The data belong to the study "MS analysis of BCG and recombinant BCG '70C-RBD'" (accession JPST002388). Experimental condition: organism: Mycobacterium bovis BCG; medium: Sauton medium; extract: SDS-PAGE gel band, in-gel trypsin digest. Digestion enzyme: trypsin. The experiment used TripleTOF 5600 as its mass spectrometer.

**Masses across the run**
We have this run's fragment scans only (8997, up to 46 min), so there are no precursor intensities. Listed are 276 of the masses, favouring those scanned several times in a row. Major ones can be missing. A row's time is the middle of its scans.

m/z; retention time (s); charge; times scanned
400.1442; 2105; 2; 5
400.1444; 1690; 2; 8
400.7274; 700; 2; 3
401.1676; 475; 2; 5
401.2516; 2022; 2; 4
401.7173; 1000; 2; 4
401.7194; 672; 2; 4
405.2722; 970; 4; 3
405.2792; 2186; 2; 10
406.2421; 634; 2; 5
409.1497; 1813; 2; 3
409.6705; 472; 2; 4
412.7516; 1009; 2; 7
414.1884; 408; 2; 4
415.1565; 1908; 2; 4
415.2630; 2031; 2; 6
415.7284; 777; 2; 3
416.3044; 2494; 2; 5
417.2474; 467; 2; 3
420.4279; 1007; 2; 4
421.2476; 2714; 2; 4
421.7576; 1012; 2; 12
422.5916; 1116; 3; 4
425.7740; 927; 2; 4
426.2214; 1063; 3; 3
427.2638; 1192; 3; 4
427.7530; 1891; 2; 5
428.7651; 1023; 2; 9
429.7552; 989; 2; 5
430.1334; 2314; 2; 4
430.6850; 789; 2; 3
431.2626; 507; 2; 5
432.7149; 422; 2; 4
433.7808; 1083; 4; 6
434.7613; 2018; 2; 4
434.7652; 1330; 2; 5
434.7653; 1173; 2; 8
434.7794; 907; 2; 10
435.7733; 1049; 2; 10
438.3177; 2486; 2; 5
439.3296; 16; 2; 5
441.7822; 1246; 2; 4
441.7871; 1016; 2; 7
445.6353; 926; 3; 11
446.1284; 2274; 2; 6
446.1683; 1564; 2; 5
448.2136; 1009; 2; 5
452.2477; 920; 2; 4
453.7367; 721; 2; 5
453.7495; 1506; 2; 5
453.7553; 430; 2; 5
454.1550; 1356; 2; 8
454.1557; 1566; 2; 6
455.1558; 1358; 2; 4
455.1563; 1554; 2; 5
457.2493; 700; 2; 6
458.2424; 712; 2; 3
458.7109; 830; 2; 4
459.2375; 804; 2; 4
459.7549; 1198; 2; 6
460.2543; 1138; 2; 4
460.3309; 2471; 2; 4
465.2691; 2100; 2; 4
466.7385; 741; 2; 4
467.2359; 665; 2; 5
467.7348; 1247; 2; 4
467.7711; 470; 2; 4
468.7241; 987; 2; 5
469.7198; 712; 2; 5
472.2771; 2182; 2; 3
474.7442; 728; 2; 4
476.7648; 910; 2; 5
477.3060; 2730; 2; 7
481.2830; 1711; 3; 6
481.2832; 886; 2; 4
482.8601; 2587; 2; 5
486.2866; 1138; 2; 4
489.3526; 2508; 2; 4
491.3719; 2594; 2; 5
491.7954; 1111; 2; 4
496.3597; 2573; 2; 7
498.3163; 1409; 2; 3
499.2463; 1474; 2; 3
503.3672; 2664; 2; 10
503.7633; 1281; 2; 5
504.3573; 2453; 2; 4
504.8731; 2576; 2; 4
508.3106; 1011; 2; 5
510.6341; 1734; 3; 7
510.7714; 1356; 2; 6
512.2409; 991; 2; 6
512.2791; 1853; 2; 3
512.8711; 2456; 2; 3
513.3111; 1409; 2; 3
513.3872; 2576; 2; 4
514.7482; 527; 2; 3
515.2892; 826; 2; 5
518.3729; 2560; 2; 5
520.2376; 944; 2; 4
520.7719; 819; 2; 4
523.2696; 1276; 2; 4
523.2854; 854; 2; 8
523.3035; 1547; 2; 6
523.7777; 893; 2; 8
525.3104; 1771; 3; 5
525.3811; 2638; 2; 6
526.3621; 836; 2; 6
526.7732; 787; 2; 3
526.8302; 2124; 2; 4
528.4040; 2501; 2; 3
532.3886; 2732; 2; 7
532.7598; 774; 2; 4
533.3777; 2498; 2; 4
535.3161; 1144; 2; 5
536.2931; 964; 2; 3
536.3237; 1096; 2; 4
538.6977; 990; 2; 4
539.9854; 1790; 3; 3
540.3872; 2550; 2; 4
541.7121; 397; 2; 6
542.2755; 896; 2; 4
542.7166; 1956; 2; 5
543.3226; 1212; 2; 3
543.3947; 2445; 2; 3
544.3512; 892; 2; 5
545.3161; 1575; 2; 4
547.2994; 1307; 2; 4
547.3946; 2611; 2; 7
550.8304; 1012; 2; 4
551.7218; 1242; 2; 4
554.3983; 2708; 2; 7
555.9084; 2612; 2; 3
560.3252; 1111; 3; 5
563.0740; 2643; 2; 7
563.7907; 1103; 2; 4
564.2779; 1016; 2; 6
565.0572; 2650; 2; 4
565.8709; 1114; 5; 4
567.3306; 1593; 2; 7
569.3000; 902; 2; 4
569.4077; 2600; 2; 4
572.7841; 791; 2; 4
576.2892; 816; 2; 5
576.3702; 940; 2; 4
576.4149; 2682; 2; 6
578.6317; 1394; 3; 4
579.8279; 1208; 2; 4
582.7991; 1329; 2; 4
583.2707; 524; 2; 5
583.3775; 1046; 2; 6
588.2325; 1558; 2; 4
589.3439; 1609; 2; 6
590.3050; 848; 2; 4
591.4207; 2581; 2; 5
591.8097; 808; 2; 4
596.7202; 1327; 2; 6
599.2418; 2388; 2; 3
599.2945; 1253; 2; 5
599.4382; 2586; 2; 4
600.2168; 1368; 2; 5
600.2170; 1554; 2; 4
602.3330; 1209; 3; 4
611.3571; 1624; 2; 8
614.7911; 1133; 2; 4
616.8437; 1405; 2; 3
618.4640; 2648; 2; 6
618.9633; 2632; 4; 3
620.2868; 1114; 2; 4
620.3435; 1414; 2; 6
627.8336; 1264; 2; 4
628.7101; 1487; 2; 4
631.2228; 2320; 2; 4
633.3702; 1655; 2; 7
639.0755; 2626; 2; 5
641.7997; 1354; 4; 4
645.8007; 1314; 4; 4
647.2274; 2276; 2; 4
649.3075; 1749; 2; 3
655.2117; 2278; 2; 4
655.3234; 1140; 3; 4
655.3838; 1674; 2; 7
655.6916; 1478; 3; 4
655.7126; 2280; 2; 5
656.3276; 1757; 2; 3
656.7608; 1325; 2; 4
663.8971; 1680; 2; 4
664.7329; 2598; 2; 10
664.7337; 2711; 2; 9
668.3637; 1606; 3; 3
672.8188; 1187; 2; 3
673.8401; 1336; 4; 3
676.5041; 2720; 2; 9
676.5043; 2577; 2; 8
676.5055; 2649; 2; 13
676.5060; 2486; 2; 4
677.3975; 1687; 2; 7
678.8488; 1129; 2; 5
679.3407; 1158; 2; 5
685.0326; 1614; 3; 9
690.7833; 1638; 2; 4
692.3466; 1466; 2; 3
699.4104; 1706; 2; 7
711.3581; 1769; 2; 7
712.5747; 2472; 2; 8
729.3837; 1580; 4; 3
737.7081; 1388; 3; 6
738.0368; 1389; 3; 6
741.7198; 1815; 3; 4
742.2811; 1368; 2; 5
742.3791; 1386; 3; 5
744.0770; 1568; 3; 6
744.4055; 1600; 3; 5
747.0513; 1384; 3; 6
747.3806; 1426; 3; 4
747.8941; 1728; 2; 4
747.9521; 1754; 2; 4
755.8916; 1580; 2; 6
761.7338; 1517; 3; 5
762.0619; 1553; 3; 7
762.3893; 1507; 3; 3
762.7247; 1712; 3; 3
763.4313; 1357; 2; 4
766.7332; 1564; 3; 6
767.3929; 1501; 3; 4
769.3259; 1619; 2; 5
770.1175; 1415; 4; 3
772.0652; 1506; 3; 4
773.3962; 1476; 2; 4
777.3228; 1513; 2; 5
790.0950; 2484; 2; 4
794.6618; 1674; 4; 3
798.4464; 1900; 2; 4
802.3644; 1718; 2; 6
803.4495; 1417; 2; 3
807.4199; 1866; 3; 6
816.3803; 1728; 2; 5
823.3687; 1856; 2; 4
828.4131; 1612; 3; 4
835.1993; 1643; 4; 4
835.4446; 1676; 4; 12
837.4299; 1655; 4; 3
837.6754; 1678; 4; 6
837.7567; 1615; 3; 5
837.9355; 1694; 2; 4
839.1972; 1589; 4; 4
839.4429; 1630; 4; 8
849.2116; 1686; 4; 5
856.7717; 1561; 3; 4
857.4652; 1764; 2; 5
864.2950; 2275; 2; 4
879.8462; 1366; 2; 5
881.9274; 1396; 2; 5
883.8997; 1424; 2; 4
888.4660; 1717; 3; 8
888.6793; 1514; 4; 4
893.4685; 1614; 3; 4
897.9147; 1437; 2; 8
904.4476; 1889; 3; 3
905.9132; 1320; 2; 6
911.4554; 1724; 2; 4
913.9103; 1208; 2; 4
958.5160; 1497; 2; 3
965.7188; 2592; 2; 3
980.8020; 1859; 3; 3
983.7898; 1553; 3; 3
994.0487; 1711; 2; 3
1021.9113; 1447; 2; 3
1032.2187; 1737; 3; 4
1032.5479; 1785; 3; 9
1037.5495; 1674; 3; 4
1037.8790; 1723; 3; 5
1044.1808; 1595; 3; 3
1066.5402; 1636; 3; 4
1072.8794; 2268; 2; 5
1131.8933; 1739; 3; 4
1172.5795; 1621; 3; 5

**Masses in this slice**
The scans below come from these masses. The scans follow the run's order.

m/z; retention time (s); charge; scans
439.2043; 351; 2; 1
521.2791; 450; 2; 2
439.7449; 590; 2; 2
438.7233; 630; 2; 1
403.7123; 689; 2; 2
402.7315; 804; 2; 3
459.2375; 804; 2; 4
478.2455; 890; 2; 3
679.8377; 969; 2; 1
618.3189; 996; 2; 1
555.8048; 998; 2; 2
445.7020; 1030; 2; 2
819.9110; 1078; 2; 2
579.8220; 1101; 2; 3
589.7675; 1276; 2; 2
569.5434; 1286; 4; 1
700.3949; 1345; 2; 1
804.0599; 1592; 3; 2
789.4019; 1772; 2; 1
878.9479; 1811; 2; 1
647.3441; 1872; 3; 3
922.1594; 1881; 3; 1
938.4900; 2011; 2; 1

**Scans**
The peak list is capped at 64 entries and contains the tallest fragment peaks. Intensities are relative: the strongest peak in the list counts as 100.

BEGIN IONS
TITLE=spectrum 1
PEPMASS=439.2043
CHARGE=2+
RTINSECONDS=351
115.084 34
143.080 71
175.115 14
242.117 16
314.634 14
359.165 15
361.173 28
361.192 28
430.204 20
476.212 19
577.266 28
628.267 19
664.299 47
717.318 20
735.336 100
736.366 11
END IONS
Fragment ions: 361.19 y3; 476.21 y4; 577.27 y5; 664.30 y6; 735.34 y7; 717.32 y7-H2O; 359.17 y7-H2O^2+; 430.20 precursor-H2O^2+
Best match: AAASTDADR
Confidence: 0.99

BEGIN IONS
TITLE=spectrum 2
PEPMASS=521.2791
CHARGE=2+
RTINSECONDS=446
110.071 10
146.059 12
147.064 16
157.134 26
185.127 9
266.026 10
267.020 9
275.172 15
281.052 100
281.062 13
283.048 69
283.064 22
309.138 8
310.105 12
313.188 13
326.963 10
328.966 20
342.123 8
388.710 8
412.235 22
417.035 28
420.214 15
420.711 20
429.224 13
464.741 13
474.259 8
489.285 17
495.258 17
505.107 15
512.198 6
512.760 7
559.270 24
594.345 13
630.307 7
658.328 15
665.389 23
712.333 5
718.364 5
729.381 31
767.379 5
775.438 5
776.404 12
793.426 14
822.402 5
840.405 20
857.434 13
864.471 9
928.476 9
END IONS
Fragment ions: 275.17 y3; 412.24 y4; 559.27 y5; 658.33 y6; 729.38 y7; 857.43 y8; 429.22 y8^2+; 928.48 y9; 464.74 y9^2+; 185.13 b2; 313.19 b3; 767.38 b7; 712.33 y7-NH3; 840.41 y8-NH3; 420.71 y8-NH3^2+; 864.47 y9-CH4SO; 157.13 a2; 489.29 precursor-CH4SO^2+; 512.76 precursor-NH3^2+; 342.12 int. M[Oxidation]HG; 110.07 imm. H
Best match: LAQAVM[Oxidation]HGAK
Confidence: 0.99

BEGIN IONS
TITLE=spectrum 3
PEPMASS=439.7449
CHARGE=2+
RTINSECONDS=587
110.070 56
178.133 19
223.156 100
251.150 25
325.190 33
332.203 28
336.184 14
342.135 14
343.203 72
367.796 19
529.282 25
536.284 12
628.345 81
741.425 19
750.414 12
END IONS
Fragment ions: 343.20 y3; 529.28 y5; 628.35 y6; 741.43 y7; 251.15 b2; 536.28 b5; 332.20 b3-H2O; 223.16 a2; 110.07 imm. H
Best match: HIVADPAR
Confidence: 0.99

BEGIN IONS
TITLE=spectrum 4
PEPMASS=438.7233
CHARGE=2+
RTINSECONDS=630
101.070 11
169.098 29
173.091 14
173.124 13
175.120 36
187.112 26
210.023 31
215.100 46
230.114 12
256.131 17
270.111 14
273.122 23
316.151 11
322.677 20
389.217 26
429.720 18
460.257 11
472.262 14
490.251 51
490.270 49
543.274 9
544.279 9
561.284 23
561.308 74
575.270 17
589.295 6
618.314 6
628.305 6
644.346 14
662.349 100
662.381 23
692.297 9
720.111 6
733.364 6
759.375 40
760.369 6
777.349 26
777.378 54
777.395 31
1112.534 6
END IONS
Fragment ions: 175.12 y1; 389.22 y3; 490.27 y4; 561.31 y5; 662.35 y6; 777.38 y7; 215.10 b2; 316.15 b3; 273.12 y2-NH3; 472.26 y4-H2O; 544.28 y5-NH3; 644.35 y6-H2O; 322.68 y6-H2O^2+; 759.38 y7-H2O; 187.11 a2; 429.72 precursor-H2O^2+; 173.09 int. TA
Best match: VDTATVDR
Confidence: 0.95

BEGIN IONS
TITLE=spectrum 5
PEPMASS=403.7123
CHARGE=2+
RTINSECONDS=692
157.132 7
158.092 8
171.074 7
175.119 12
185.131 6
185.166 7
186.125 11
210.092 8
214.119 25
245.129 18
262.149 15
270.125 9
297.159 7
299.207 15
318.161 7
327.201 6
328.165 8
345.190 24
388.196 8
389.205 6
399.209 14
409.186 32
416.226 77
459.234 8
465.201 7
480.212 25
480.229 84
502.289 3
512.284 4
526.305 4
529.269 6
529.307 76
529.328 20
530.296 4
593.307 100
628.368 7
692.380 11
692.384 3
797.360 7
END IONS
Fragment ions: 175.12 y1; 262.15 y2; 409.19 y3; 480.23 y4; 593.31 y5; 297.16 y5^2+; 692.38 y6; 214.12 b3; 327.20 b4; 158.09 y1-NH3; 245.13 y2-NH3; 345.19 y3-CH4SO; 416.23 y4-CH4SO; 529.31 y5-CH4SO; 186.13 a3; 299.21 a4
Best match: GGVLAM[Oxidation]SR
Confidence: 0.99

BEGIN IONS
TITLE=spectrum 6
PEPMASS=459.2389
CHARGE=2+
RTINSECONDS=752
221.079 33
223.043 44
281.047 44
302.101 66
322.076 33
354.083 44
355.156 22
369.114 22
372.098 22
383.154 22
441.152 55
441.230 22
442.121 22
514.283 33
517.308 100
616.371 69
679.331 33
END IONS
Fragment ions: 517.31 y4; 616.37 y5; 302.10 b3; 383.15 b4-H2O
Best match: DGEVQTIR
Confidence: 0.90

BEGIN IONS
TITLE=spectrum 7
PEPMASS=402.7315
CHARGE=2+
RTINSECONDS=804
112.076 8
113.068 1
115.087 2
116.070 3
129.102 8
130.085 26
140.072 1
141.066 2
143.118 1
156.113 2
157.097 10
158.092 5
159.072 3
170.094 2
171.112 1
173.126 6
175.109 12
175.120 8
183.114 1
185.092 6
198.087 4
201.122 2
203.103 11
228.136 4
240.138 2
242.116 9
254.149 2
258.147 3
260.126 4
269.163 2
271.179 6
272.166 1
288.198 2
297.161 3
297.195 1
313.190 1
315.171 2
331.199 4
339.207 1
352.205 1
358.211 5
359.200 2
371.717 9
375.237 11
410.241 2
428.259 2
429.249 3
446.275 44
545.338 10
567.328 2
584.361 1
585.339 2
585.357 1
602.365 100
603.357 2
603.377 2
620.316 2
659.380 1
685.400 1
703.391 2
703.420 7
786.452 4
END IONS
Fragment ions: 175.12 y1; 288.20 y2; 375.24 y3; 446.28 y4; 545.34 y5; 602.37 y6; 703.42 y7; 352.21 y7^2+; 203.10 b2; 260.13 b3; 158.09 y1-NH3; 271.18 y2-NH3; 358.21 y3-NH3; 428.26 y4-H2O; 429.25 y4-NH3; 584.36 y6-H2O; 585.34 y6-NH3; 685.40 y7-H2O; 185.09 b2-H2O; 242.12 b3-H2O; 175.11 a2; 129.10 int. GV-CO; 143.12 int. VA-CO; 157.10 int. GV; 171.11 int. VA; 228.14 int. GVA; 258.15 int. TGV; 315.17 int. GVAS
Best match: TTGVASLR
Confidence: 0.99

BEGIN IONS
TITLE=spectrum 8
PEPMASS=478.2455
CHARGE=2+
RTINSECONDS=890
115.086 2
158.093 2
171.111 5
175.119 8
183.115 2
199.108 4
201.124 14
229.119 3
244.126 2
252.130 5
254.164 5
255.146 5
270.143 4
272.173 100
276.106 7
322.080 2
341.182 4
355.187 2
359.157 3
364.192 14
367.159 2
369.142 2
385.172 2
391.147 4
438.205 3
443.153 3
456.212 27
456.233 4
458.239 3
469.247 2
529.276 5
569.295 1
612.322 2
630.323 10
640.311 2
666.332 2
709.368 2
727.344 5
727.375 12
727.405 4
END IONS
Fragment ions: 175.12 y1; 272.17 y2; 458.24 y4; 529.28 y5; 630.32 y6; 727.38 y7; 364.19 y7^2+; 229.12 b2; 569.30 b6; 158.09 y1-NH3; 254.16 y2-H2O; 255.15 y2-NH3; 709.37 y7-H2O; 355.19 y7-H2O^2+; 201.12 a2; 469.25 precursor-H2O^2+; 199.11 int. PT; 341.18 int. PTAA; 359.16 int. TAAD; 456.21 int. PTAAD
Best match: DLPTAADPR
Confidence: 0.99

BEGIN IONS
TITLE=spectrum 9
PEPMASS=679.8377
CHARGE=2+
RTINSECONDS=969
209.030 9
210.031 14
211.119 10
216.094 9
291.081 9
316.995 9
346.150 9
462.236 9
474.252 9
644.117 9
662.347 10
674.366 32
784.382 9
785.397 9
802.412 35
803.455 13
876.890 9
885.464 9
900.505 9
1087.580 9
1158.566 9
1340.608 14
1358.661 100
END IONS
Fragment ions: 674.37 y6; 802.41 y7; 1158.57 y11; 785.40 y7-NH3; 1358.66 precursor
Best match: EAADGIQSLQGNR
Confidence: 0.85

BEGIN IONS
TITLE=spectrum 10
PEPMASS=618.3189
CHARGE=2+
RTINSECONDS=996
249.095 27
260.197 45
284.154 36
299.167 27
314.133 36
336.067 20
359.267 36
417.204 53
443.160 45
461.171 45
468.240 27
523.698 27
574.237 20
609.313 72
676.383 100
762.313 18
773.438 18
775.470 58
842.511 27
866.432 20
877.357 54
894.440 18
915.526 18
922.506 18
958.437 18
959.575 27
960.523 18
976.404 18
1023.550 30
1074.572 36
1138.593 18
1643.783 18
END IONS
Fragment ions: 260.20 y2; 359.27 y3; 676.38 y6; 775.47 y7; 922.51 y8; 1023.55 y9; 314.13 b3; 461.17 b4; 877.36 b8; 1074.57 y10-CH4SO; 443.16 b4-H2O; 958.44 b9-H2O; 609.31 precursor-H2O^2+
Best match: PDTM[Oxidation]VTTDVIK
Confidence: 0.90

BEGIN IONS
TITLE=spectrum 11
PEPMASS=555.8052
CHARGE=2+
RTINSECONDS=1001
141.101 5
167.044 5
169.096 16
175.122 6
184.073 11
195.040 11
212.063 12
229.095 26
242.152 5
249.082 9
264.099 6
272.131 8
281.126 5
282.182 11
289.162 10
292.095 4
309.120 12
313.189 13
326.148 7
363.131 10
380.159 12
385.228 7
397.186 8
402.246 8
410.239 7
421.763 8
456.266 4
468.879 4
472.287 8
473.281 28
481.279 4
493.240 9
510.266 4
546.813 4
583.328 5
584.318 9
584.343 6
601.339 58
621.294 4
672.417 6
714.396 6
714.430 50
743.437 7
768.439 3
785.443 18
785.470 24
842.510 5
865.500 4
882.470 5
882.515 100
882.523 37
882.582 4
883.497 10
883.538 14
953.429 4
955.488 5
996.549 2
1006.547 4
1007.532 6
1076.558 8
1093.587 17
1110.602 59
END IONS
Fragment ions: 175.12 y1; 289.16 y2; 402.25 y3; 473.28 y4; 601.34 y5; 714.43 y6; 785.47 y7; 882.52 y8; 996.55 y9; 229.10 b2; 326.15 b3; 397.19 b4; 510.27 b5; 272.13 y2-NH3; 584.32 y5-NH3; 768.44 y7-NH3; 865.50 y8-NH3; 212.06 b2-NH3; 309.12 b3-NH3; 380.16 b4-NH3; 493.24 b5-NH3; 621.29 b6-NH3; 1110.60 precursor; 141.10 int. PA-CO; 169.10 int. PA; 242.15 int. IQ; 282.18 int. PAI; 313.19 int. AIQ; 410.24 int. PAIQ; 481.28 int. PAIQA
Best match: NNPAIQALNR
Confidence: 0.99

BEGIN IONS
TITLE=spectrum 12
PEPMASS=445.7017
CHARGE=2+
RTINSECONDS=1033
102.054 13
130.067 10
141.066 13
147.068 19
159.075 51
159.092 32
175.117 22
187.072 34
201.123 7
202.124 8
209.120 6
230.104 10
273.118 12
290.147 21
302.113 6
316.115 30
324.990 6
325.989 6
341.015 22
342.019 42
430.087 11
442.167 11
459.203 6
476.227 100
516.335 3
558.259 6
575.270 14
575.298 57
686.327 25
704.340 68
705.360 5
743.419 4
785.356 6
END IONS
Fragment ions: 175.12 y1; 290.15 y2; 476.23 y3; 575.30 y4; 704.34 y5; 187.07 b2; 316.12 b3; 273.12 y2-NH3; 459.20 y3-NH3; 686.33 y5-H2O; 159.08 a2; 302.11 int. WD; 159.09 imm. W
Best match: DAEVWDR
Confidence: 0.99

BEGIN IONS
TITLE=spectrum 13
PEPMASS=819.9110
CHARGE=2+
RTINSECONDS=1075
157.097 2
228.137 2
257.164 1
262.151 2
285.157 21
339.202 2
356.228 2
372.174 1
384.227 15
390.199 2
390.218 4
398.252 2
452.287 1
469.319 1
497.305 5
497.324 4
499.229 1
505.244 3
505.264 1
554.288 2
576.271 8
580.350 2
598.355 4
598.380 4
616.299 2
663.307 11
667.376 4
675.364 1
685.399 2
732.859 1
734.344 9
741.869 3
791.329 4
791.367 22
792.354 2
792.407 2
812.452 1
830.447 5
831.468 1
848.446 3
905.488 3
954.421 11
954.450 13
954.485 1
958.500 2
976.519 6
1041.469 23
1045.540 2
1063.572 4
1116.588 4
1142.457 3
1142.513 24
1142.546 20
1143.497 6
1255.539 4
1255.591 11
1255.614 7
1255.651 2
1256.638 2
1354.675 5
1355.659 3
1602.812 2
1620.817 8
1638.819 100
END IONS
Fragment ions: 262.15 y2; 505.24 y4; 576.27 y5; 663.31 y6; 734.34 y7; 791.37 y8; 954.42 y9; 1041.47 y10; 1142.51 y11; 1255.59 y12; 1354.68 y13; 741.87 y14^2+; 157.10 b2; 285.16 b3; 384.23 b4; 497.31 b5; 598.36 b6; 685.40 b7; 848.45 b8; 905.49 b9; 976.52 b10; 732.86 y14-H2O^2+; 580.35 b6-H2O; 667.38 b7-H2O; 830.45 b8-H2O; 958.50 b10-H2O; 1045.54 b11-H2O; 1116.59 b12-H2O; 257.16 a3; 356.23 a4; 469.32 a5; 1638.82 precursor; 228.14 int. VQ
Best match: GVQVITSYGASADQSR
Confidence: 0.99

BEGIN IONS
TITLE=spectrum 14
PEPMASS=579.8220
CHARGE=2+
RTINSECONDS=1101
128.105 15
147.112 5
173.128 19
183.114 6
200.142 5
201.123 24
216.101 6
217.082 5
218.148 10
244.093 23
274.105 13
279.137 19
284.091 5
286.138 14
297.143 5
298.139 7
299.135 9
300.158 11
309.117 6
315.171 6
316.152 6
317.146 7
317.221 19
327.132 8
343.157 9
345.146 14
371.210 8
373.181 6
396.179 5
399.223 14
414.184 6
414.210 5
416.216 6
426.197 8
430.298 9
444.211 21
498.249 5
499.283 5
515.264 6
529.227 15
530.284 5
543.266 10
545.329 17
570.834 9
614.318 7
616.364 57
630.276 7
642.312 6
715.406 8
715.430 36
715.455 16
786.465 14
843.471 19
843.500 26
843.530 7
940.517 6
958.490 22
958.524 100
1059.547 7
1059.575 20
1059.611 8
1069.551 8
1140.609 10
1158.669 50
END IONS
Fragment ions: 147.11 y1; 218.15 y2; 317.22 y3; 430.30 y4; 545.33 y5; 616.36 y6; 715.43 y7; 786.47 y8; 843.50 y9; 958.52 y10; 1059.58 y11; 530.28 y11^2+; 201.12 b2; 316.15 b3; 444.21 b5; 614.32 b7; 940.52 y10-H2O; 183.11 b2-H2O; 298.14 b3-H2O; 426.20 b5-H2O; 173.13 a2; 416.22 a5; 217.08 int. TD; 244.09 int. DGA; 274.11 int. TDG; 286.14 int. VAD; 300.16 int. ADI; 399.22 int. VADI
Best match: VTDGAVADIVAK
Confidence: 0.99

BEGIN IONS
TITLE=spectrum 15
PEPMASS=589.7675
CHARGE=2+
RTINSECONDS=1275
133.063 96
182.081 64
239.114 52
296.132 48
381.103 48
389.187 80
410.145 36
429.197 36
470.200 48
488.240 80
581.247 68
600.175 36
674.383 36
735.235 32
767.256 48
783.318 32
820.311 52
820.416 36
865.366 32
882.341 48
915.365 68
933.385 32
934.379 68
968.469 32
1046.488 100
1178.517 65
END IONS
Fragment ions: none made
Best match: no peptide assigned

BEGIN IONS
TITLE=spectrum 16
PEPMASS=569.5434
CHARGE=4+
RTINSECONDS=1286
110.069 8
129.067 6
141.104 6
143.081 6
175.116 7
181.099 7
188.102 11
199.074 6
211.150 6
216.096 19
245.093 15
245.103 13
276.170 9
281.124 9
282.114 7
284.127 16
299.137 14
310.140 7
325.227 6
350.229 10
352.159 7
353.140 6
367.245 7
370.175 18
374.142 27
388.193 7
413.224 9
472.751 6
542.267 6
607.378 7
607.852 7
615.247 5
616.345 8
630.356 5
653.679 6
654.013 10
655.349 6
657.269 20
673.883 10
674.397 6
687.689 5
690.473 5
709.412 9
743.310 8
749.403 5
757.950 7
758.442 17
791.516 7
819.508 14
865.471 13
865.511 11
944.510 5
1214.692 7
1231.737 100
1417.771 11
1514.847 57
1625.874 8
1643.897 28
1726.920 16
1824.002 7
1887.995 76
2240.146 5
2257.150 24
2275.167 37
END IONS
Fragment ions: 175.12 y1; 276.17 y2; 413.22 y3; 542.27 y4; 655.35 y5; 1231.74 y10; 673.88 y11^2+; 1417.77 y12; 709.41 y12^2+; 1514.85 y13; 1643.90 y14; 1888.00 y16; 653.68 y17^3+; 216.10 b2; 1214.69 y10-NH3; 607.85 y10-NH3^2+; 749.40 y13-NH3^2+; 1625.87 y14-H2O; 1726.92 y15-CH4SO; 199.07 b2-NH3; 299.14 b3-H2O; 370.18 b4-H2O; 615.25 b6-NH3; 743.31 b7-H2O; 188.10 a2; 2275.17 precursor; 284.13 int. PAD; 367.25 int. PLR; 374.14 int. PM[Oxidation]E; 690.47 int. PLRPLL; 110.07 imm. H; 654.01 y17^3+ isotope
Best match: NTTAPM[Oxidation]EPADPLRPLLEHTR
Confidence: 0.99

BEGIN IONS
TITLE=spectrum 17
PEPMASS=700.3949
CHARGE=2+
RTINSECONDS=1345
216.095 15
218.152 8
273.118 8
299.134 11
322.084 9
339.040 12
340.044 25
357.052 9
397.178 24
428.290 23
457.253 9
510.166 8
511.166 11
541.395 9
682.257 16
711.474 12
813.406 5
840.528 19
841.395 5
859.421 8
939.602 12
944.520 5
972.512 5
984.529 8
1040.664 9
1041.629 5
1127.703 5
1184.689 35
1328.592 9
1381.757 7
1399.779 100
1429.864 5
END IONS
Fragment ions: 218.15 y2; 428.29 y4; 711.47 y7; 840.53 y8; 939.60 y9; 1184.69 y12; 216.10 b2; 273.12 b3; 859.42 b9; 972.51 b10; 841.40 b9-H2O
Best match: SQGSTVEGILPIAK
Confidence: 0.99

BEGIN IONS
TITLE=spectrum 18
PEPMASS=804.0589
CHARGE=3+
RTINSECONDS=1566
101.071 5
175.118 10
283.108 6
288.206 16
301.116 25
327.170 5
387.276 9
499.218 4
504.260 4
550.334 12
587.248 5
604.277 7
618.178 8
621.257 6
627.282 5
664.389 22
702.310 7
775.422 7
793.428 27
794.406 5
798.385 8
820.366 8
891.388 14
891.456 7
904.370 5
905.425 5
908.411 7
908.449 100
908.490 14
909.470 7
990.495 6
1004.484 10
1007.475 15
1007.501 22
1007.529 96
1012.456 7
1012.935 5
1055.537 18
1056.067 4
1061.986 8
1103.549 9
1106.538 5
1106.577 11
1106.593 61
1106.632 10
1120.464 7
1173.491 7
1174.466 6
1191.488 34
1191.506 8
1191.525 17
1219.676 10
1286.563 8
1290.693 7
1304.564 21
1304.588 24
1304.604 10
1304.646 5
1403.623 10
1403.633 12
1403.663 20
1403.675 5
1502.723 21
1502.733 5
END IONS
Fragment ions: 175.12 y1; 288.21 y2; 387.28 y3; 550.33 y4; 664.39 y5; 793.43 y6; 908.45 y7; 1007.53 y8; 504.26 y8^2+; 1106.58 y9; 1219.68 y10; 1290.69 y11; 1055.54 y19^2+; 301.12 b3; 499.22 b5; 627.28 b6; 904.37 b9; 1120.46 b11; 1191.49 b12; 1304.56 b13; 1403.63 b14; 1502.72 b15; 775.42 y6-H2O; 990.50 y8-NH3; 283.11 b3-H2O; 1173.49 b12-H2O; 1174.47 b12-NH3; 1286.56 b13-H2O; 798.39 precursor-NH3^3+; 327.17 int. QPT; 604.28 int. PTQGGY; 101.07 imm. Q
Best match: DGQPTQGGYSEAIVVDENYVLR
Confidence: 0.99

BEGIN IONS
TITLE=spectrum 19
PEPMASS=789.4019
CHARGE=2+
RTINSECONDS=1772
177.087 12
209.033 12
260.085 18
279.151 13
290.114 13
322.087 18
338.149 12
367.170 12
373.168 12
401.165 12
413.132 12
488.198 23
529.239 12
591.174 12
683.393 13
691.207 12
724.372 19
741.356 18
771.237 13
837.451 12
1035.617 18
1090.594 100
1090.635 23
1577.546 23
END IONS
Fragment ions: 724.37 y5; 837.45 y6; 1090.59 y9; 260.09 b3; 373.17 b4; 488.20 b5; 401.17 int. GDLD
Best match: SGDLDPGVISYLWR
Confidence: 0.90

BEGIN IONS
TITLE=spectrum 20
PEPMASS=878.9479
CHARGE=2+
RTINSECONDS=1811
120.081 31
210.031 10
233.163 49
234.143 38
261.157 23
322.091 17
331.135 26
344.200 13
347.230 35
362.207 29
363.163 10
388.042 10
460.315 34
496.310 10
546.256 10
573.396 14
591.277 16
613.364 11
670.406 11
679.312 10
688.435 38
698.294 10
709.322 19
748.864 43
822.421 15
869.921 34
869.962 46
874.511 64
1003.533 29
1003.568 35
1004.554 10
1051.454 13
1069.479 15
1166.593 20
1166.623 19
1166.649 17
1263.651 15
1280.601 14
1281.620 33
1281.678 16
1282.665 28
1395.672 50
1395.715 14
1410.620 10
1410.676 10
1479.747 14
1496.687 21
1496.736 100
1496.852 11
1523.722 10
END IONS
Fragment ions: 234.14 y2; 347.23 y3; 460.32 y4; 573.40 y5; 688.44 y6; 874.51 y7; 1003.53 y8; 1166.62 y9; 1281.62 y10; 1395.67 y11; 1496.74 y12; 748.86 y12^2+; 261.16 b2; 362.21 b3; 591.28 b5; 1069.48 b8; 1410.68 b11; 1523.72 b12; 670.41 y6-H2O; 1263.65 y10-H2O; 344.20 b3-H2O; 1051.45 b8-H2O; 233.16 a2; 869.92 precursor-H2O^2+; 363.16 int. FTN; 120.08 imm. F
Best match: LFTNDYEWDLLLSK
Confidence: 0.99

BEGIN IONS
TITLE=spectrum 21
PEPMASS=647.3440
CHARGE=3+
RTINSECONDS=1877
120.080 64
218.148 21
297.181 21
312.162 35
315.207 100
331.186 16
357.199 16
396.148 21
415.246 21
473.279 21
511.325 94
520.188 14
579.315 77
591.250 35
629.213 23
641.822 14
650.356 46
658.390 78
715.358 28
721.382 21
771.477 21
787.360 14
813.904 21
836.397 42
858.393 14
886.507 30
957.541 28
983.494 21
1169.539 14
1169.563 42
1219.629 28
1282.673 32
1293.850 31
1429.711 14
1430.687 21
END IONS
Fragment ions: 218.15 y2; 315.21 y3; 511.33 y5; 658.39 y6; 771.48 y7; 886.51 y8; 957.54 y9; 1219.63 y11; 579.32 b6; 650.36 b7; 721.38 b8; 983.49 b10; 1169.54 b12; 1429.71 b14; 120.08 imm. F
Best match: PVDPAVAADFADLFPVPAK
Confidence: 0.99

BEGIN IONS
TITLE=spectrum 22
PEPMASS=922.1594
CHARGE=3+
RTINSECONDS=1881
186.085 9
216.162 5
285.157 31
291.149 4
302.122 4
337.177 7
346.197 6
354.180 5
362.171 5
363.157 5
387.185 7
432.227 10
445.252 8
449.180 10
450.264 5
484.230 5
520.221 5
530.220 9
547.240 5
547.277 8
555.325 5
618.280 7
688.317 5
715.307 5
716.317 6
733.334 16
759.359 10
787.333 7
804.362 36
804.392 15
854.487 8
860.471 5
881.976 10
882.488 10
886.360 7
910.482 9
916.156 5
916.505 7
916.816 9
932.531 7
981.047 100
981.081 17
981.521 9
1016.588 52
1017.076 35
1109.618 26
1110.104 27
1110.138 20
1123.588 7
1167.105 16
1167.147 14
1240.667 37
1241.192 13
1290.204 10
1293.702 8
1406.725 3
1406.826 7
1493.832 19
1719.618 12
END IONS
Fragment ions: 445.25 y4; 910.48 y8; 981.52 y9; 1123.59 y11; 1293.70 y13; 1493.83 y15; 854.49 y17^2+; 932.53 y19^2+; 981.05 y20^2+; 1016.59 y21^2+; 1109.62 y22^2+; 1167.11 y23^2+; 1240.67 y24^2+; 1290.20 y25^2+; 186.09 b2; 285.16 b3; 432.23 b4; 547.24 b5; 733.33 b6; 804.36 b7; 530.22 b5-NH3; 715.31 b6-H2O; 716.32 b6-NH3; 787.33 b7-NH3; 916.16 precursor-H2O^3+; 362.17 int. VFD; 449.18 int. FDW; 520.22 int. FDWA
Best match: GQVFDWAPGVTLSLGLAAAHQSIVGNR
Confidence: 0.99

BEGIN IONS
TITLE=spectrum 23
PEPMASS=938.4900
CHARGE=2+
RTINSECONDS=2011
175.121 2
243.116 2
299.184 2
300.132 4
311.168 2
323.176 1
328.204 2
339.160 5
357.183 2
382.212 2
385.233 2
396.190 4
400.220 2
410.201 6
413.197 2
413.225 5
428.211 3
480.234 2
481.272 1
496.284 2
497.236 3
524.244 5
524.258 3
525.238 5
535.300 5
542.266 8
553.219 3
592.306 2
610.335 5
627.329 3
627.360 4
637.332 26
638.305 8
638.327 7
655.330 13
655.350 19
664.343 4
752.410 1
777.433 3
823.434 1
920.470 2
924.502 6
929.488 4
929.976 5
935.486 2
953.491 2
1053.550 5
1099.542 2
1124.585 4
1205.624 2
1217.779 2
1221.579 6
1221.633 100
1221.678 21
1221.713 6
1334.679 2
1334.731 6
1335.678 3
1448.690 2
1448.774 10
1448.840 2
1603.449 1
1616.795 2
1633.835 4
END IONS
Fragment ions: 175.12 y1; 535.30 y4; 664.34 y5; 777.43 y6; 924.50 y7; 1053.55 y8; 1124.59 y9; 1221.63 y10; 1334.73 y11; 1448.77 y12; 1633.84 y15; 357.18 b4; 428.21 b5; 542.27 b6; 655.35 b7; 752.41 b8; 823.43 b9; 1099.54 b11; 1616.80 y15-NH3; 339.16 b4-H2O; 410.20 b5-H2O; 524.24 b6-H2O; 525.24 b6-NH3; 637.33 b7-H2O; 638.31 b7-NH3; 400.22 a5; 929.49 precursor-H2O^2+; 929.98 precursor-NH3^2+; 300.13 int. GGAN
Best match: ELGGANIPAEFLENFVR
Confidence: 0.99

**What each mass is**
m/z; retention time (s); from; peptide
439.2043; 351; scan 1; AAASTDADR
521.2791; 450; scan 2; LAQAVM[Oxidation]HGAK
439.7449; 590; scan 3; HIVADPAR
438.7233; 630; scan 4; VDTATVDR
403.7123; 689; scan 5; GGVLAM[Oxidation]SR
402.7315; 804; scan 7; TTGVASLR
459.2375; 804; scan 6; DGEVQTIR
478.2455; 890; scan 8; DLPTAADPR
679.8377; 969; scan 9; EAADGIQSLQGNR
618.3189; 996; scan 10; PDTM[Oxidation]VTTDVIK
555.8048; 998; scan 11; NNPAIQALNR
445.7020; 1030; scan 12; DAEVWDR
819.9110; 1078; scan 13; GVQVITSYGASADQSR
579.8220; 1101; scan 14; VTDGAVADIVAK
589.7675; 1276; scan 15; not assigned
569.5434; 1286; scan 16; NTTAPM[Oxidation]EPADPLRPLLEHTR
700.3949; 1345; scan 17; SQGSTVEGILPIAK
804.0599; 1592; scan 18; DGQPTQGGYSEAIVVDENYVLR
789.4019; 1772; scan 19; SGDLDPGVISYLWR
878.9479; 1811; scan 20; LFTNDYEWDLLLSK
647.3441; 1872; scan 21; PVDPAVAADFADLFPVPAK
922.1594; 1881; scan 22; GQVFDWAPGVTLSLGLAAAHQSIVGNR
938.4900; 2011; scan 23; ELGGANIPAEFLENFVR